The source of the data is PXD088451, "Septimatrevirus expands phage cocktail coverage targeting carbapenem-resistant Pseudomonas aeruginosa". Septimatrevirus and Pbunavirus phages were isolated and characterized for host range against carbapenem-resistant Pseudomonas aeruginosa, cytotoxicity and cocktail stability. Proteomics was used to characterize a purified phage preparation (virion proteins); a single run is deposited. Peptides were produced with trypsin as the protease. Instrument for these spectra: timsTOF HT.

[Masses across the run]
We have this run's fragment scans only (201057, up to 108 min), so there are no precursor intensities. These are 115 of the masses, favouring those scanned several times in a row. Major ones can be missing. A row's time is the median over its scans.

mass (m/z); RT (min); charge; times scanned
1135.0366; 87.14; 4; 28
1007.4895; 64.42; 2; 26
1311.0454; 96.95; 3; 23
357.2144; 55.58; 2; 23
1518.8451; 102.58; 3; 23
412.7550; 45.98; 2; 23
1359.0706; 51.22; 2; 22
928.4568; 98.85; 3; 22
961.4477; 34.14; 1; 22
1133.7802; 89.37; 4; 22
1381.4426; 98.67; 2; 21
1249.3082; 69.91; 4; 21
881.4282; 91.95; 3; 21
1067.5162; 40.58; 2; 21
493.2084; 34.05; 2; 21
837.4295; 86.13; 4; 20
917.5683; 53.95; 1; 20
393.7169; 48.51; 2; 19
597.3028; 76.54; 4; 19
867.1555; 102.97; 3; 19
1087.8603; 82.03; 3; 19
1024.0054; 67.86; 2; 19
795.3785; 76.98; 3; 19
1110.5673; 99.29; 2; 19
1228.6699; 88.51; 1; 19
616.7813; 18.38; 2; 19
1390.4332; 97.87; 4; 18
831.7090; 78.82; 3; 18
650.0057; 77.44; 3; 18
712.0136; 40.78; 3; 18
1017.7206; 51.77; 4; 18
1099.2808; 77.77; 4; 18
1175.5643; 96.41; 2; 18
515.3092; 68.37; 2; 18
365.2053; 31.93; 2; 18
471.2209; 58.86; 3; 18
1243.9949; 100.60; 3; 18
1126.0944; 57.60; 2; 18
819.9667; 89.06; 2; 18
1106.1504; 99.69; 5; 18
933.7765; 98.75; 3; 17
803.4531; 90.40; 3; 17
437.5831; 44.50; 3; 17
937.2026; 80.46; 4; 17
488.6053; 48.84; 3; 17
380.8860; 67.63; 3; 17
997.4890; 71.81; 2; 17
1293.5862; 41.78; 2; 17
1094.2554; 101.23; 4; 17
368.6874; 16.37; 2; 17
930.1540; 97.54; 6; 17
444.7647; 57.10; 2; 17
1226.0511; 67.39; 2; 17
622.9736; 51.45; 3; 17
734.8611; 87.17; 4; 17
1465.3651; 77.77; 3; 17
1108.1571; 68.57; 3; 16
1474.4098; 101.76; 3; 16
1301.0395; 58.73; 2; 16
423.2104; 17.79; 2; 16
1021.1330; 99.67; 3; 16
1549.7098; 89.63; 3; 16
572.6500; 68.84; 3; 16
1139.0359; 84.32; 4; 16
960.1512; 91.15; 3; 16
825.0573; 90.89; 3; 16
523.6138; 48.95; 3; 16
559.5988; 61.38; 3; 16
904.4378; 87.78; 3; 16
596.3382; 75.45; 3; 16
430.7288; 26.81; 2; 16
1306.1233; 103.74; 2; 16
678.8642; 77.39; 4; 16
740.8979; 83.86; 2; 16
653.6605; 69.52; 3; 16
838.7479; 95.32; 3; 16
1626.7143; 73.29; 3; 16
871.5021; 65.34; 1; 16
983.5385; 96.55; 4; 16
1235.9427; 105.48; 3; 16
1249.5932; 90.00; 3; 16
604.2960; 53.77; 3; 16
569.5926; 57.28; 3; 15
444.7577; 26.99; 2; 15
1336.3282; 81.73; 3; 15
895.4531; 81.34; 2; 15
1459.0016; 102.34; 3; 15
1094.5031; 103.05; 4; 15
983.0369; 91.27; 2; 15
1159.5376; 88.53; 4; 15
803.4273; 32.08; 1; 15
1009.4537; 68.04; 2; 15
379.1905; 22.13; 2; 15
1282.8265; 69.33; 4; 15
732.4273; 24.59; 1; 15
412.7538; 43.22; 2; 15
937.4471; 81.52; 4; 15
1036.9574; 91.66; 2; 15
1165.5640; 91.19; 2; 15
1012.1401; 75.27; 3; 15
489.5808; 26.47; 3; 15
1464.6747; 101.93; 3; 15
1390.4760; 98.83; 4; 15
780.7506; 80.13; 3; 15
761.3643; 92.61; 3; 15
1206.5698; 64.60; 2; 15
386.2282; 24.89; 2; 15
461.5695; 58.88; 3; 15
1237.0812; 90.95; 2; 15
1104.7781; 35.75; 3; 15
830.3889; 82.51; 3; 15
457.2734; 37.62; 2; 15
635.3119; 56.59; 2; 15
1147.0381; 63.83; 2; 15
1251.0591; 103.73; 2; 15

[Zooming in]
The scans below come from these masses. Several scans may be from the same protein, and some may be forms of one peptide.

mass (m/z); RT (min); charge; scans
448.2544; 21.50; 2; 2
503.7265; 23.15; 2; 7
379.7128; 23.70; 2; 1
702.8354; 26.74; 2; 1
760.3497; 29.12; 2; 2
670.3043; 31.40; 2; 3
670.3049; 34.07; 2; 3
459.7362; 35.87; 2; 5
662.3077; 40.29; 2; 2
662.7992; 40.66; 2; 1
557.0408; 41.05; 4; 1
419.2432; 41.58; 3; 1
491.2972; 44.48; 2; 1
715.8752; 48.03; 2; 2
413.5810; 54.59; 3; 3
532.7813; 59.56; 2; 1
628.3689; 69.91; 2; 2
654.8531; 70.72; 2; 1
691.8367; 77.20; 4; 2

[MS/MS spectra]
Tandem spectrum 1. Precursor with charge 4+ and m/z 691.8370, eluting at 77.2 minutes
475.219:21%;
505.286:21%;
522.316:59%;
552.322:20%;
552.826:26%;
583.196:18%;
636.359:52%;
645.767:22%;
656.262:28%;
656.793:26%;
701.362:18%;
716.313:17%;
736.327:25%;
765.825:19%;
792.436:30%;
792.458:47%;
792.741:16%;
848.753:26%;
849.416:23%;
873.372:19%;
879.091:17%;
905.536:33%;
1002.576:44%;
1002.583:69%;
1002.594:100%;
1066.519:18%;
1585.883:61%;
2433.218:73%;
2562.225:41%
Marked peaks: 522.316 y_4 | 636.359 y_5 +N | 792.458 y_7 +GV | 905.536 y_8 +I | 1002.583 y_9 +P | 552.322 y_10(2+) +T | 1066.519 y_18(2+) | 792.741 y_20(3+) +PF | 2433.218 y_21 +G | 2562.225 y_22 +E | 505.286 y_4-NH3 | 475.219 int PFET | 552.826 y_10(2+) M+1
Potential peptides:
1. MAEGPFPEHYEPFETPIGVNPLHR 0.90

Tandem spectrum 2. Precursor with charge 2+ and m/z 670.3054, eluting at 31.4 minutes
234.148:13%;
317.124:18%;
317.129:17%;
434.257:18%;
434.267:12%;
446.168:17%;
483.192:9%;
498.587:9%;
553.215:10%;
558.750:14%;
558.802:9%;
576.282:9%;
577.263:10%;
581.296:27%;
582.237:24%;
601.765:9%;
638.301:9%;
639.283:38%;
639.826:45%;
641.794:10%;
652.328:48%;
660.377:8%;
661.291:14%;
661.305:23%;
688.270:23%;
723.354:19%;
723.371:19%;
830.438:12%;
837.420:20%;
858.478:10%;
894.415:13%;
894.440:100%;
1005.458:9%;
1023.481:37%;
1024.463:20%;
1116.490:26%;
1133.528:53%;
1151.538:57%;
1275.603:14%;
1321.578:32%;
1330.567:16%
Marked peaks: 234.148 y_2 +SK | 434.257 y_4 +SI | 581.296 y_5 +M[+15.9949] | 652.328 y_6 +A | 723.371 y_7 +A | 837.420 y_8 +N | 894.440 y_9 +G | 1023.481 y_10 +E | 1151.538 y_11 +Q | 576.282 y_11(2+) | 641.794 y_12(2+) +M | 317.129 b_3 +GMQ | 446.168 b_4 +E | 688.270 b_7 +GNA | 830.438 y_9-CH4SO | 1005.458 y_10-H2O | 1133.528 y_11-H2O | 638.301 prec-CH4SO(2+) | 661.291 prec-H2O(2+)
Potential peptides:
1. GMQEGNAAM[+15.9949]SISK 0.99

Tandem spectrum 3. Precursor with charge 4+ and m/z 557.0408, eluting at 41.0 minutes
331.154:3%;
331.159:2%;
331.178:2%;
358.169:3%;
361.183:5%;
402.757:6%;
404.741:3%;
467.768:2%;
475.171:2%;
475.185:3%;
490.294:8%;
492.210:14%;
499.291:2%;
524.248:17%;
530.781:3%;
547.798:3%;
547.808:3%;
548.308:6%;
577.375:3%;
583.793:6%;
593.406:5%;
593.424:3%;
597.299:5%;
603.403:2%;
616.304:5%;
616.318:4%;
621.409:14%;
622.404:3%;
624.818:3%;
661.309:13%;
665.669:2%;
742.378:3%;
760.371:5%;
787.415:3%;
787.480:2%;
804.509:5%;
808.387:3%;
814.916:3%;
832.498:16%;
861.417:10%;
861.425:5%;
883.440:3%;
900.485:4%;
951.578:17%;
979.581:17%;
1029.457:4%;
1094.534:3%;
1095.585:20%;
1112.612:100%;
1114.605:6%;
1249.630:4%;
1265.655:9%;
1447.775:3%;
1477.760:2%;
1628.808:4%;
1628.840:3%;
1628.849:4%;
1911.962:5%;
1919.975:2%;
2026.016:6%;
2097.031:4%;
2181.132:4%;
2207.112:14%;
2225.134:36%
Marked peaks: 361.183 y_3 +EGR | 524.248 y_4 +Y | 661.309 y_5 +H | 331.154 y_5(2+) | 760.371 y_6 +V | 861.425 y_7 +T | 616.304 y_10(2+) +D[+57.0215]VV | 1628.840 y_14 | 814.916 y_14(2+) | 2026.016 y_18 | 2097.031 y_19 +A | 597.299 b_6 | 583.793 b_11(2+) | 1265.655 b_12 +V | 624.818 b_12-NH3(2+) | 1447.775 b_14-H2O | 742.378 prec(3+) | 2225.134 prec
Potential peptides:
1. KADGPQPKATD[+57.0215]VVTVHYEGR 0.40
2. KADGPQPK[+57.0215]ATDVVTVHYEGR 0.30
The doubt is over which residue is modified.

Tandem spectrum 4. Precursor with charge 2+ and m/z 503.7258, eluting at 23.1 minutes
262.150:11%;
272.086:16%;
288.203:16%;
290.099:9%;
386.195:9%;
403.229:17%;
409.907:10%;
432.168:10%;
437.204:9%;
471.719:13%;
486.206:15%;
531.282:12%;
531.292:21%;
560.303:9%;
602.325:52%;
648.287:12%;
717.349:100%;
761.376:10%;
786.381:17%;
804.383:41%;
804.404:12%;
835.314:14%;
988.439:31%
Marked peaks: 288.203 y_2 +IR | 403.229 y_3 +D | 531.292 y_4 +Q | 602.325 y_5 +A | 717.349 y_6 +D | 804.383 y_7 +S | 290.099 b_3 +DSS | 786.381 y_7-H2O | 437.204 y_8-H2O(2+) | 272.086 b_3-H2O
Potential peptides:
1. DSSDAQDIR 0.99

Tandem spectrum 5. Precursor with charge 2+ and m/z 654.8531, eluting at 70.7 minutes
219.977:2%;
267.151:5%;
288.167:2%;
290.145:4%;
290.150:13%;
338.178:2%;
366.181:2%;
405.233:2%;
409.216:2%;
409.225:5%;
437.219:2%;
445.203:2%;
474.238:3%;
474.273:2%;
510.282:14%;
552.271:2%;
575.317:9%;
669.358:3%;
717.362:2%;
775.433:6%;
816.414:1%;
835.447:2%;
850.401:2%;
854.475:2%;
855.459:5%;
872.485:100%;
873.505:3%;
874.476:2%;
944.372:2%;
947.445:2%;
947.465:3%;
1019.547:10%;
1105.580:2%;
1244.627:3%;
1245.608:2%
Marked peaks: 474.273 y_5 | 575.317 y_6 +T | 775.433 y_8 +SI | 872.485 y_9 +P | 1019.547 y_10 +F | 510.282 y_10(2+) | 290.150 b_3 +AAF | 437.219 b_4 +F | 835.447 b_8 | 1105.580 b_11 +GNV | 854.475 y_9-H2O | 855.459 y_9-NH3 | 409.225 a_4 | 366.181 int AFF
Potential peptides:
1. AAFFPSITGNVGK 0.99

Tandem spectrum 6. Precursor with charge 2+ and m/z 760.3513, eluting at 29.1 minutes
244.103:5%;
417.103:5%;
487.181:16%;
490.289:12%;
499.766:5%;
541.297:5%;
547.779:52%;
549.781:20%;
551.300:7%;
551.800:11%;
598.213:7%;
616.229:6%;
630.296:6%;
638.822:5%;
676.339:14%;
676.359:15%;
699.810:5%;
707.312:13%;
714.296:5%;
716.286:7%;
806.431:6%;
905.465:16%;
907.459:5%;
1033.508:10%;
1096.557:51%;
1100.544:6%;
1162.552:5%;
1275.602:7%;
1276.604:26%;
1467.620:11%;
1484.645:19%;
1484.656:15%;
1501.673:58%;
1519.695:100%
Marked peaks: 490.289 y_4 | 676.359 y_6 +GE | 905.465 y_8 +TQ | 1033.508 y_9 +Q | 1162.552 y_10 +E | 1276.604 y_11 +N | 487.181 b_4 | 716.286 b_6 +QT | 630.296 y_11-NH3(2+) | 598.213 b_5-NH3 | 1519.695 prec
Potential peptides:
1. DQNEQTQGEELTK 0.99
Protein: TolA protein (A0A6M4B7N5, Pseudomonas phage Epa15)

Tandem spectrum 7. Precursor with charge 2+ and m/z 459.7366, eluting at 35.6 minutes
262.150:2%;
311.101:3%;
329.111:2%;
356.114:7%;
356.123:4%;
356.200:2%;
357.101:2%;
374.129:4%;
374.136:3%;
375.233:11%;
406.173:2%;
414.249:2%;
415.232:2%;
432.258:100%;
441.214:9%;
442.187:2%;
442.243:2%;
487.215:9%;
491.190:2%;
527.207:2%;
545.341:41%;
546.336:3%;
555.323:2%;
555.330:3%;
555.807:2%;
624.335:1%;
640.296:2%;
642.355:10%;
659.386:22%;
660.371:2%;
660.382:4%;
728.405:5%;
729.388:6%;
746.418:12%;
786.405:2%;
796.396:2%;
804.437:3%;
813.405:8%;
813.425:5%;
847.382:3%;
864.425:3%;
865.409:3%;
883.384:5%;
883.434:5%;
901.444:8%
Marked peaks: 262.150 y_2 +SR | 375.233 y_3 +L | 432.258 y_4 +G | 545.341 y_5 +L | 659.386 y_6 +N | 746.418 y_7 +S | 374.129 b_4 | 487.215 b_5 +L | 414.249 y_4-H2O | 415.232 y_4-NH3 | 642.355 y_6-NH3 | 728.405 y_7-H2O | 729.388 y_7-NH3 | 786.405 y_8-NH3 | 356.123 b_4-H2O | 357.101 b_4-NH3 | 527.207 b_6-NH3 | 640.296 b_7-NH3
Potential peptides:
1. DGSNLGLSR 0.99

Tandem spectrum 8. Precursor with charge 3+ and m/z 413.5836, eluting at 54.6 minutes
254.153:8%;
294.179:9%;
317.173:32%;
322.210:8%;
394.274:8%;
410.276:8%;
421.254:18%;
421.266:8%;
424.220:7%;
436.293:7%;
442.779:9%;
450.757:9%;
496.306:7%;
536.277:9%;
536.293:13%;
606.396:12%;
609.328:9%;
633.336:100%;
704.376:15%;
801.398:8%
Marked peaks: 421.254 y_3 +FVR | 536.277 y_4 +D | 633.336 y_5 +P | 317.173 y_5(2+) | 704.376 y_6 +A | 450.757 y_8(2+) +VP | 606.396 b_6 | 322.210 b_3-NH3 | 294.179 int PVP
Potential peptides:
1. LKPVPAPDFVR 0.99

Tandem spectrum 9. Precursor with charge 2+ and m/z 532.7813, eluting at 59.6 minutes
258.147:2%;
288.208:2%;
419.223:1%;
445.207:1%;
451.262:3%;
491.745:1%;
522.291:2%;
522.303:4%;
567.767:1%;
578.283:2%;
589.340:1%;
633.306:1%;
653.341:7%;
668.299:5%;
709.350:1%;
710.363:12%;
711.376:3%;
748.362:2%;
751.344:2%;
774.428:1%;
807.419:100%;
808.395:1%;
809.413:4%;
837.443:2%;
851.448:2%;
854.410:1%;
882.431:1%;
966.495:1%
Marked peaks: 288.208 y_2 +LR | 451.262 y_3 +Y | 522.303 y_4 +A | 653.341 y_5 +M | 710.363 y_6 +G | 807.419 y_7 +P | 258.147 b_3 +TGV | 633.306 int PGMAYL
Potential peptides:
1. TGVPGMAYLR 0.99

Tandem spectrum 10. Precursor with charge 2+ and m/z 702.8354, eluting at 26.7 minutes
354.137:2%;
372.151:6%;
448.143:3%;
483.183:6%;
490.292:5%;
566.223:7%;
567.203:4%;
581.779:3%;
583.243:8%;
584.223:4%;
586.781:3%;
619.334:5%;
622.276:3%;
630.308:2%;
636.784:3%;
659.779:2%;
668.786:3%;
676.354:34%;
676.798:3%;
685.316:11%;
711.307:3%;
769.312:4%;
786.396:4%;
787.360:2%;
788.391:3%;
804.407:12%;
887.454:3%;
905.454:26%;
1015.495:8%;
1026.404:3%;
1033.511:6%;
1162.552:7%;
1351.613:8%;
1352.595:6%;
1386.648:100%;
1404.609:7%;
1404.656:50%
Relative to scan 6, this peptide measures about 115.03 Da lighter. The peaks in common include that scan's y_4, y_6, y_8, y_9 and y_10. Moved by the same mass: scan 6's b_4 to 372.151 (b_3 here).
Marked peaks: 490.292 y_4 | 619.334 y_5 +E | 676.354 y_6 +G | 804.407 y_7 +Q | 905.454 y_8 +T | 1033.511 y_9 +Q | 1162.552 y_10 +E | 581.779 y_10(2+) | 372.151 b_3 +QNE | 786.396 y_7-H2O | 887.454 y_8-H2O | 1015.495 y_9-H2O | 354.137 b_3-H2O | 483.183 b_4-NH3 | 583.243 b_5-H2O | 584.223 b_5-NH3 | 711.307 b_6-H2O | 769.312 b_7-NH3 | 1026.404 b_9-H2O | 1404.656 prec
Potential peptides:
1. QNEQTQGEELTK 0.99
Protein: TolA protein (A0A6M4B7N5, Pseudomonas phage Epa15)

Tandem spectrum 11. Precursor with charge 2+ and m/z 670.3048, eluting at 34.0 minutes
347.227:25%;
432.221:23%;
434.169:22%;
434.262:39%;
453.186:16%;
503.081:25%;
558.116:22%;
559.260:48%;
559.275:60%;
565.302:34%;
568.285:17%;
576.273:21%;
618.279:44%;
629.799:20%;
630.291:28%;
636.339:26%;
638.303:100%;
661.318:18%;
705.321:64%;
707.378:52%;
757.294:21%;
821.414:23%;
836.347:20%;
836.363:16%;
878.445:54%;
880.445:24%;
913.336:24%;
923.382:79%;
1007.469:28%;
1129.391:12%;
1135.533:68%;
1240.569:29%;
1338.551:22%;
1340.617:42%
Marked peaks: 347.227 y_3 +ISK | 434.262 y_4 +S | 565.302 y_5 +M | 636.339 y_6 +A | 707.378 y_7 +A | 821.414 y_8 +N | 878.445 y_9 +G | 1007.469 y_10 +E | 1135.533 y_11 +Q | 568.285 y_11(2+) | 559.275 y_11-H2O(2+) | 757.294 b_8-H2O | 638.303 prec-CH4SO(2+)
Potential peptides:
1. GM[+15.9949]QEGNAAMSISK 0.99

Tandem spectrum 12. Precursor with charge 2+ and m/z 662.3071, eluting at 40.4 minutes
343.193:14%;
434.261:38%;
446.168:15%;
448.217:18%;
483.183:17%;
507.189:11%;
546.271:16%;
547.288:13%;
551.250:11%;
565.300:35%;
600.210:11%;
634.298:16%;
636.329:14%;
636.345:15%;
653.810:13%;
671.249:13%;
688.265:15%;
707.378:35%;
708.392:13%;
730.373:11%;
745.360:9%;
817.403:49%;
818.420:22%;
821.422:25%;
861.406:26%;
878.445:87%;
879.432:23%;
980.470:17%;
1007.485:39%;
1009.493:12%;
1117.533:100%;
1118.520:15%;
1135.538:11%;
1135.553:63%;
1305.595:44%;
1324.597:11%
Relative to scan 11, the neutral mass is about 16.00 Da lighter. The peaks in common include that scan's y_4, y_5, y_6, y_7, y_8, y_9, y_10 and y_11.
Marked peaks: 434.261 y_4 | 565.300 y_5 +M | 636.345 y_6 +A | 707.378 y_7 +A | 821.422 y_8 +N | 878.445 y_9 +G | 1007.485 y_10 +E | 1135.538 y_11 +Q | 446.168 b_4 | 688.265 b_7 +GNA | 547.288 y_5-H2O | 861.406 y_9-NH3 | 1117.533 y_11-H2O | 1118.520 y_11-NH3 | 600.210 b_6-NH3 | 671.249 b_7-NH3
Potential peptides:
1. GMQEGNAAMSISK 0.99

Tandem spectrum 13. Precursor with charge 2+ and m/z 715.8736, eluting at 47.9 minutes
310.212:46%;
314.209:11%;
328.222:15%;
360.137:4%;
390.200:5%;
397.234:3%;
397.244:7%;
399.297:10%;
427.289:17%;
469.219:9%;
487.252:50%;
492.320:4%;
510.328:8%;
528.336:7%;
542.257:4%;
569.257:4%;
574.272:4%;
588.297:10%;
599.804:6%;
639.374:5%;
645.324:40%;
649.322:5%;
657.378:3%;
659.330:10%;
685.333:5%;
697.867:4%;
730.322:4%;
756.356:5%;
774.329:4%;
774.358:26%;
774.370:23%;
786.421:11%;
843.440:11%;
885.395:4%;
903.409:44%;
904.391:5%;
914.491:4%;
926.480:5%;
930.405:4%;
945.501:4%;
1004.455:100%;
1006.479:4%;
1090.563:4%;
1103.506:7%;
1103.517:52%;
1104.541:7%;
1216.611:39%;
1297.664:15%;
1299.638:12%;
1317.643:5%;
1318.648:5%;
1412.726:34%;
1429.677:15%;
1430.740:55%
Marked peaks: 390.200 y_3 +NEK | 487.252 y_4 +P | 588.297 y_5 +T | 645.324 y_6 +G | 774.358 y_7 +E | 903.409 y_8 +E | 1004.455 y_9 +T | 1103.517 y_10 +V | 1216.611 y_11 +L | 1317.643 y_12 +T | 659.330 y_12(2+) | 328.222 b_3 +ITL | 427.289 b_4 +V | 528.336 b_5 +T | 657.378 b_6 +E | 786.421 b_7 +E | 843.440 b_8 +G | 756.356 y_7-H2O | 885.395 y_8-H2O | 599.804 y_11-H2O(2+) | 1299.638 y_12-H2O | 310.212 b_3-H2O | 510.328 b_5-H2O | 639.374 b_6-H2O | 926.480 b_9-H2O | 399.297 a_4 | 1430.740 prec | 314.209 int TLV | 360.137 int TEE | 1318.648 y_12 M+1
Potential peptides:
1. ITLVTEEGTPNEK 0.99

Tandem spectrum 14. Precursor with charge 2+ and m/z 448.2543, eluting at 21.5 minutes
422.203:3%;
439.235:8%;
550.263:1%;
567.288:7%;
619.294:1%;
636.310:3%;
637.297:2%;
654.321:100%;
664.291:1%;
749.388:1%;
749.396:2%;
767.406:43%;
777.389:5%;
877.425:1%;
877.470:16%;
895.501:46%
Marked peaks: 439.235 y_3 +YTR | 567.288 y_4 +Q | 654.321 y_5 +S | 767.406 y_6 +I | 422.203 y_3-NH3 | 550.263 y_4-NH3 | 636.310 y_5-H2O | 637.297 y_5-NH3 | 749.396 y_6-H2O | 895.501 prec
Potential peptides:
1. KISQYTR 0.99

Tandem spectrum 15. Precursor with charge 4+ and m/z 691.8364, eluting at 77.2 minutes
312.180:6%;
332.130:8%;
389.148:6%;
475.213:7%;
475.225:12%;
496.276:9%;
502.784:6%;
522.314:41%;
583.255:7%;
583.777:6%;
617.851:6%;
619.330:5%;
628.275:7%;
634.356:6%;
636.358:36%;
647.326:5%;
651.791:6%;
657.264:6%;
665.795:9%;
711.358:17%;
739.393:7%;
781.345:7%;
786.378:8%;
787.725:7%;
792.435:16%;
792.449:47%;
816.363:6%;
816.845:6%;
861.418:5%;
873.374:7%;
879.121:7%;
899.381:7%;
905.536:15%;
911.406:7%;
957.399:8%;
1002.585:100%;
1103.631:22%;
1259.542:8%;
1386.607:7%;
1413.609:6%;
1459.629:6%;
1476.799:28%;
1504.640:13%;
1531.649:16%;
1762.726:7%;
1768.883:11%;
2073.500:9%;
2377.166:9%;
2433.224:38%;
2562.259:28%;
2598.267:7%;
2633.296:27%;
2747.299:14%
Same precursor as scan 1 and at about the same time. The peaks in common include scan 1's y_4, y_5, y_7, y_8, y_9, y_21 and y_22.
Marked peaks: 312.180 y_2 +HR | 522.314 y_4 +PL | 636.358 y_5 +N | 792.449 y_7 +GV | 905.536 y_8 +I | 1002.585 y_9 +P | 1103.631 y_10 +T | 1476.799 y_13 +PFE | 1768.883 y_15 +YE | 711.358 y_18(3+) +PEH | 2433.224 y_21 +GPF | 2562.259 y_22 +E | 2633.296 y_23 +A | 332.130 b_3 +MAE | 389.148 b_4 +G | 1762.726 b_15 | 619.330 y_5-NH3
Potential peptides:
1. MAEGPFPEHYEPFETPIGVNPLHR 0.99

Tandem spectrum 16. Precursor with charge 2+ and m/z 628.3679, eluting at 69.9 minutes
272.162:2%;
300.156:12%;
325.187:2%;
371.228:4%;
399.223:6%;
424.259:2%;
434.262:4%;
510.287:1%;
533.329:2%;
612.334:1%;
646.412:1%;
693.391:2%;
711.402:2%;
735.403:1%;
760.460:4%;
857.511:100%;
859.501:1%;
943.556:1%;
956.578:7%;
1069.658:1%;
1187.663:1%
Marked peaks: 434.262 y_4 | 533.329 y_5 +V | 646.412 y_6 +L | 760.460 y_7 +N | 857.511 y_8 +P | 956.578 y_9 +V | 1069.658 y_10 +L | 300.156 b_3 +ADL | 399.223 b_4 +V | 272.162 a_3 | 371.228 a_4 | 325.187 int PNL | 424.259 int LVPN | 612.334 int PNLVST
Potential peptides:
1. ADLVPNLVSTVK 0.99

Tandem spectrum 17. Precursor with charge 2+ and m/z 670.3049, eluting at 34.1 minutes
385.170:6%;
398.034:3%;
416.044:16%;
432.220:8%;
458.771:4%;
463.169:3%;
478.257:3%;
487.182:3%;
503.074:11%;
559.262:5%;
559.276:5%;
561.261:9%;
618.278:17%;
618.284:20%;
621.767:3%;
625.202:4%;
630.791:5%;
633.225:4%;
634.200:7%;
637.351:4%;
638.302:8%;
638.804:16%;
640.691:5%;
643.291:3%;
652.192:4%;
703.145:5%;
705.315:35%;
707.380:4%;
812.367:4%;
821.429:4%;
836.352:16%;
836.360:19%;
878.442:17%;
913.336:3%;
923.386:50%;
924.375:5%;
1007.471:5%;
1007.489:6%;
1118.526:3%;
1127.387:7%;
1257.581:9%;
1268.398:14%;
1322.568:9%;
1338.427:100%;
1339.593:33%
The same precursor as scan 11 and at about the same time. Shared peaks include scan 11's y_7, y_8, y_9 and y_10.
Marked peaks: 707.380 y_7 | 821.429 y_8 +N | 878.442 y_9 +G | 1007.489 y_10 +E | 633.225 b_6 | 1118.526 y_11-NH3 | 559.262 y_11-H2O(2+)
Potential peptides:
1. GM[+15.9949]QEGNAAMSISK 0.90

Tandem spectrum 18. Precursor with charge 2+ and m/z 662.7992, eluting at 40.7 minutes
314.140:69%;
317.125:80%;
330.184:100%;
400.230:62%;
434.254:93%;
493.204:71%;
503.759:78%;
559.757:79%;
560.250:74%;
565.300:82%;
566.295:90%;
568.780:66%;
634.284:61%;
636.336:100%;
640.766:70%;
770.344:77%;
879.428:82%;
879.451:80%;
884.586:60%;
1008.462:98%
Against scan 12, the neutral mass is about 0.98 Da heavier. The peaks in common include that scan's y_4, y_5 and y_6. Shifted by that mass: that scan's y_9 to 879.428, y_10 to 1008.462.
Marked peaks: 434.254 y_4 | 565.300 y_5 +M | 636.336 y_6 +A | 879.428 y_9 +GN[+0.9840]A | 1008.462 y_10 +E | 634.284 y_12(2+) +MQ | 317.125 b_3 +GMQ | 559.757 y_11-H2O(2+) | 560.250 y_11-NH3(2+)
Potential peptides:
1. GMQEGN[+0.9840]AAMSISK 0.90

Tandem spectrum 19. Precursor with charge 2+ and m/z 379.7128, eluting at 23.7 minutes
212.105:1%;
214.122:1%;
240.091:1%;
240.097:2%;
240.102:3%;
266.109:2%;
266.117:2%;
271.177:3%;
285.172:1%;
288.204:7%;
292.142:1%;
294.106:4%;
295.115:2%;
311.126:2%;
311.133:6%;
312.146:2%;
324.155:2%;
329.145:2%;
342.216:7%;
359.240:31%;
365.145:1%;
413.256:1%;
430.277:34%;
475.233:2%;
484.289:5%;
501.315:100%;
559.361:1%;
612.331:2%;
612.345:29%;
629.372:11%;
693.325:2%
Marked peaks: 288.204 y_2 +IR | 359.240 y_3 +A | 430.277 y_4 +A | 501.315 y_5 +A | 629.372 y_6 +Q | 329.145 b_3 +EQA | 271.177 y_2-NH3 | 342.216 y_3-NH3 | 484.289 y_5-NH3 | 612.345 y_6-NH3 | 240.097 b_2-H2O | 311.133 b_3-H2O
Potential peptides:
1. EQAAAIR 0.80
2. EQAAALR 0.20
These differ only by I and L, which have the same mass.
Protein: TolA protein (A0A6M4B7N5, Pseudomonas phage Epa15)

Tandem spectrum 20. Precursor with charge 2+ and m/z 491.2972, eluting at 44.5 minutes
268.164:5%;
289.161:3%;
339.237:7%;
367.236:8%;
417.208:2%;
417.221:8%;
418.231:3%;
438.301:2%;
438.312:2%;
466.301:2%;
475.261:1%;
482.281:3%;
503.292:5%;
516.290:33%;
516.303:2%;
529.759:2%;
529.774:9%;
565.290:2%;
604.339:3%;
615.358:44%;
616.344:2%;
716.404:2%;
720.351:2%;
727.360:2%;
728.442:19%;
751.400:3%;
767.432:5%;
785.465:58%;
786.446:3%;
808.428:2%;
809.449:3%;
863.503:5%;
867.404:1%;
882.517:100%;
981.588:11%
Marked peaks: 289.161 y_2 +NR | 417.221 y_3 +Q | 516.290 y_4 +V | 615.358 y_5 +V | 728.442 y_6 +L | 785.465 y_7 +G | 882.517 y_8 +P | 367.236 b_4 | 466.301 b_5 +V | 339.237 a_4 | 981.588 prec | 268.164 int PGL
Potential peptides:
1. VPGLVVQNR 0.99

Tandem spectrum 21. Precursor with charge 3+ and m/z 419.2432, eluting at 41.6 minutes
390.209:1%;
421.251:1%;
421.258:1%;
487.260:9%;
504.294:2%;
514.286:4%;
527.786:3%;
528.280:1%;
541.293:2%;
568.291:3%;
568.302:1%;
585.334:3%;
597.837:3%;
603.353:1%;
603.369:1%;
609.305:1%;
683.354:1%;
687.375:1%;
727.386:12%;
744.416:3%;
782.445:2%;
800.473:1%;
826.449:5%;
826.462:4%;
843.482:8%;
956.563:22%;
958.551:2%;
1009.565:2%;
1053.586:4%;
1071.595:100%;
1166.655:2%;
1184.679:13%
Marked peaks: 390.209 y_3 +SQR | 487.260 y_4 +P | 744.416 y_6 +TR | 843.482 y_7 +V | 956.563 y_8 +L | 1071.595 y_9 +D | 1184.679 y_10 +I | 727.386 y_6-NH3 | 826.449 y_7-NH3 | 1053.586 y_9-H2O | 527.786 y_9-NH3(2+) | 1166.655 y_10-H2O
Potential peptides:
1. AIDLVTRPSQR 0.99

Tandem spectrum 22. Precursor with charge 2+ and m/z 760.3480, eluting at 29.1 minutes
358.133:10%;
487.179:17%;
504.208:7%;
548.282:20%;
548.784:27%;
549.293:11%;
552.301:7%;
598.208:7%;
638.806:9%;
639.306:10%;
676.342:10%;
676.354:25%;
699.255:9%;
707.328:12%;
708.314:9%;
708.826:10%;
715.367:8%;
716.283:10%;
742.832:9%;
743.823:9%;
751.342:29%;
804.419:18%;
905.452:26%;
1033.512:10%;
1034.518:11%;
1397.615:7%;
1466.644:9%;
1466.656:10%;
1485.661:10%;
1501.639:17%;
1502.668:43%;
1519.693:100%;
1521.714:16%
Same precursor as scan 6 and at about the same time. The peaks in common include scan 6's b_4, b_6, y_6, y_8 and y_9.
Marked peaks: 676.354 y_6 | 804.419 y_7 +Q | 905.452 y_8 +T | 1033.512 y_9 +Q | 638.806 y_11(2+) +NE | 358.133 b_3 +DQN | 487.179 b_4 +E | 716.283 b_6 +QT | 598.208 b_5-NH3 | 699.255 b_6-NH3 | 751.342 prec-H2O(2+) | 1519.693 prec | 639.306 y_11(2+) M+1 | 1034.518 y_9 M+1
Potential peptides:
1. DQNEQTQGEELTK 0.99
Protein: TolA protein (A0A6M4B7N5, Pseudomonas phage Epa15)

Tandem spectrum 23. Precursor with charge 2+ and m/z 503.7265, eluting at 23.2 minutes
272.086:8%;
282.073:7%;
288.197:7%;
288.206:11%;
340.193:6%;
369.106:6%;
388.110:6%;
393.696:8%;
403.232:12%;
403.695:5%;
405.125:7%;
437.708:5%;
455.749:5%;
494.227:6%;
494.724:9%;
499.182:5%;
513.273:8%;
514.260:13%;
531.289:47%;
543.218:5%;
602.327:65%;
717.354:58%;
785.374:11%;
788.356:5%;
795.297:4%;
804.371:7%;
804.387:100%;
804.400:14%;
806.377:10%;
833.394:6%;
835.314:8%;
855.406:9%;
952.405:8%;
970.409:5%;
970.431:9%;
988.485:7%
Same precursor as scan 4 and at about the same time. Recurring here: scan 4's y_2, y_3, y_4, y_5, y_6 and y_7.
Marked peaks: 288.206 y_2 +IR | 403.232 y_3 +D | 531.289 y_4 +Q | 602.327 y_5 +A | 717.354 y_6 +D | 804.387 y_7 +S | 405.125 b_4 | 513.273 y_4-H2O | 514.260 y_4-NH3 | 393.696 y_7-H2O(2+) | 272.086 b_3-H2O | 494.724 prec-H2O(2+)
Potential peptides:
1. DSSDAQDIR 0.99

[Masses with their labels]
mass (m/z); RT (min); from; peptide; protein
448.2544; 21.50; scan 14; KISQYTR; -
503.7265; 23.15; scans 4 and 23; DSSDAQDIR; -
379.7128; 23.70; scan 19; EQAAAIR (I or L uncertain); TolA protein (A0A6M4B7N5)
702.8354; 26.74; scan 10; QNEQTQGEELTK; TolA protein (A0A6M4B7N5)
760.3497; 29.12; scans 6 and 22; DQNEQTQGEELTK; TolA protein (A0A6M4B7N5)
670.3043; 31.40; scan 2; GMQEGNAAM[+15.9949]SISK; -
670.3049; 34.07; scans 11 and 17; GM[+15.9949]QEGNAAMSISK; -
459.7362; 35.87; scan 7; DGSNLGLSR; -
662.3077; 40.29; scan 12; GMQEGNAAMSISK; -
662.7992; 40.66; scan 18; GMQEGN[+0.9840]AAMSISK; -
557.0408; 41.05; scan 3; KADGPQPKATD[+57.0215]VVTVHYEGR (only a guess); -
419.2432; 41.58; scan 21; AIDLVTRPSQR; -
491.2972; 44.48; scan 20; VPGLVVQNR; -
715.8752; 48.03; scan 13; ITLVTEEGTPNEK; -
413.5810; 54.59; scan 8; LKPVPAPDFVR; -
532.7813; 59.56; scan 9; TGVPGMAYLR; -
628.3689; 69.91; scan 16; ADLVPNLVSTVK; -
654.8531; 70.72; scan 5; AAFFPSITGNVGK; -
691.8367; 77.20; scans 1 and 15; MAEGPFPEHYEPFETPIGVNPLHR; -

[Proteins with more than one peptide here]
- Scans 6, 10, 19 and 22: 3 peptides of TolA protein (A0A6M4B7N5, Pseudomonas phage Epa15). These scans cover residues 5-24 of its 296 residues.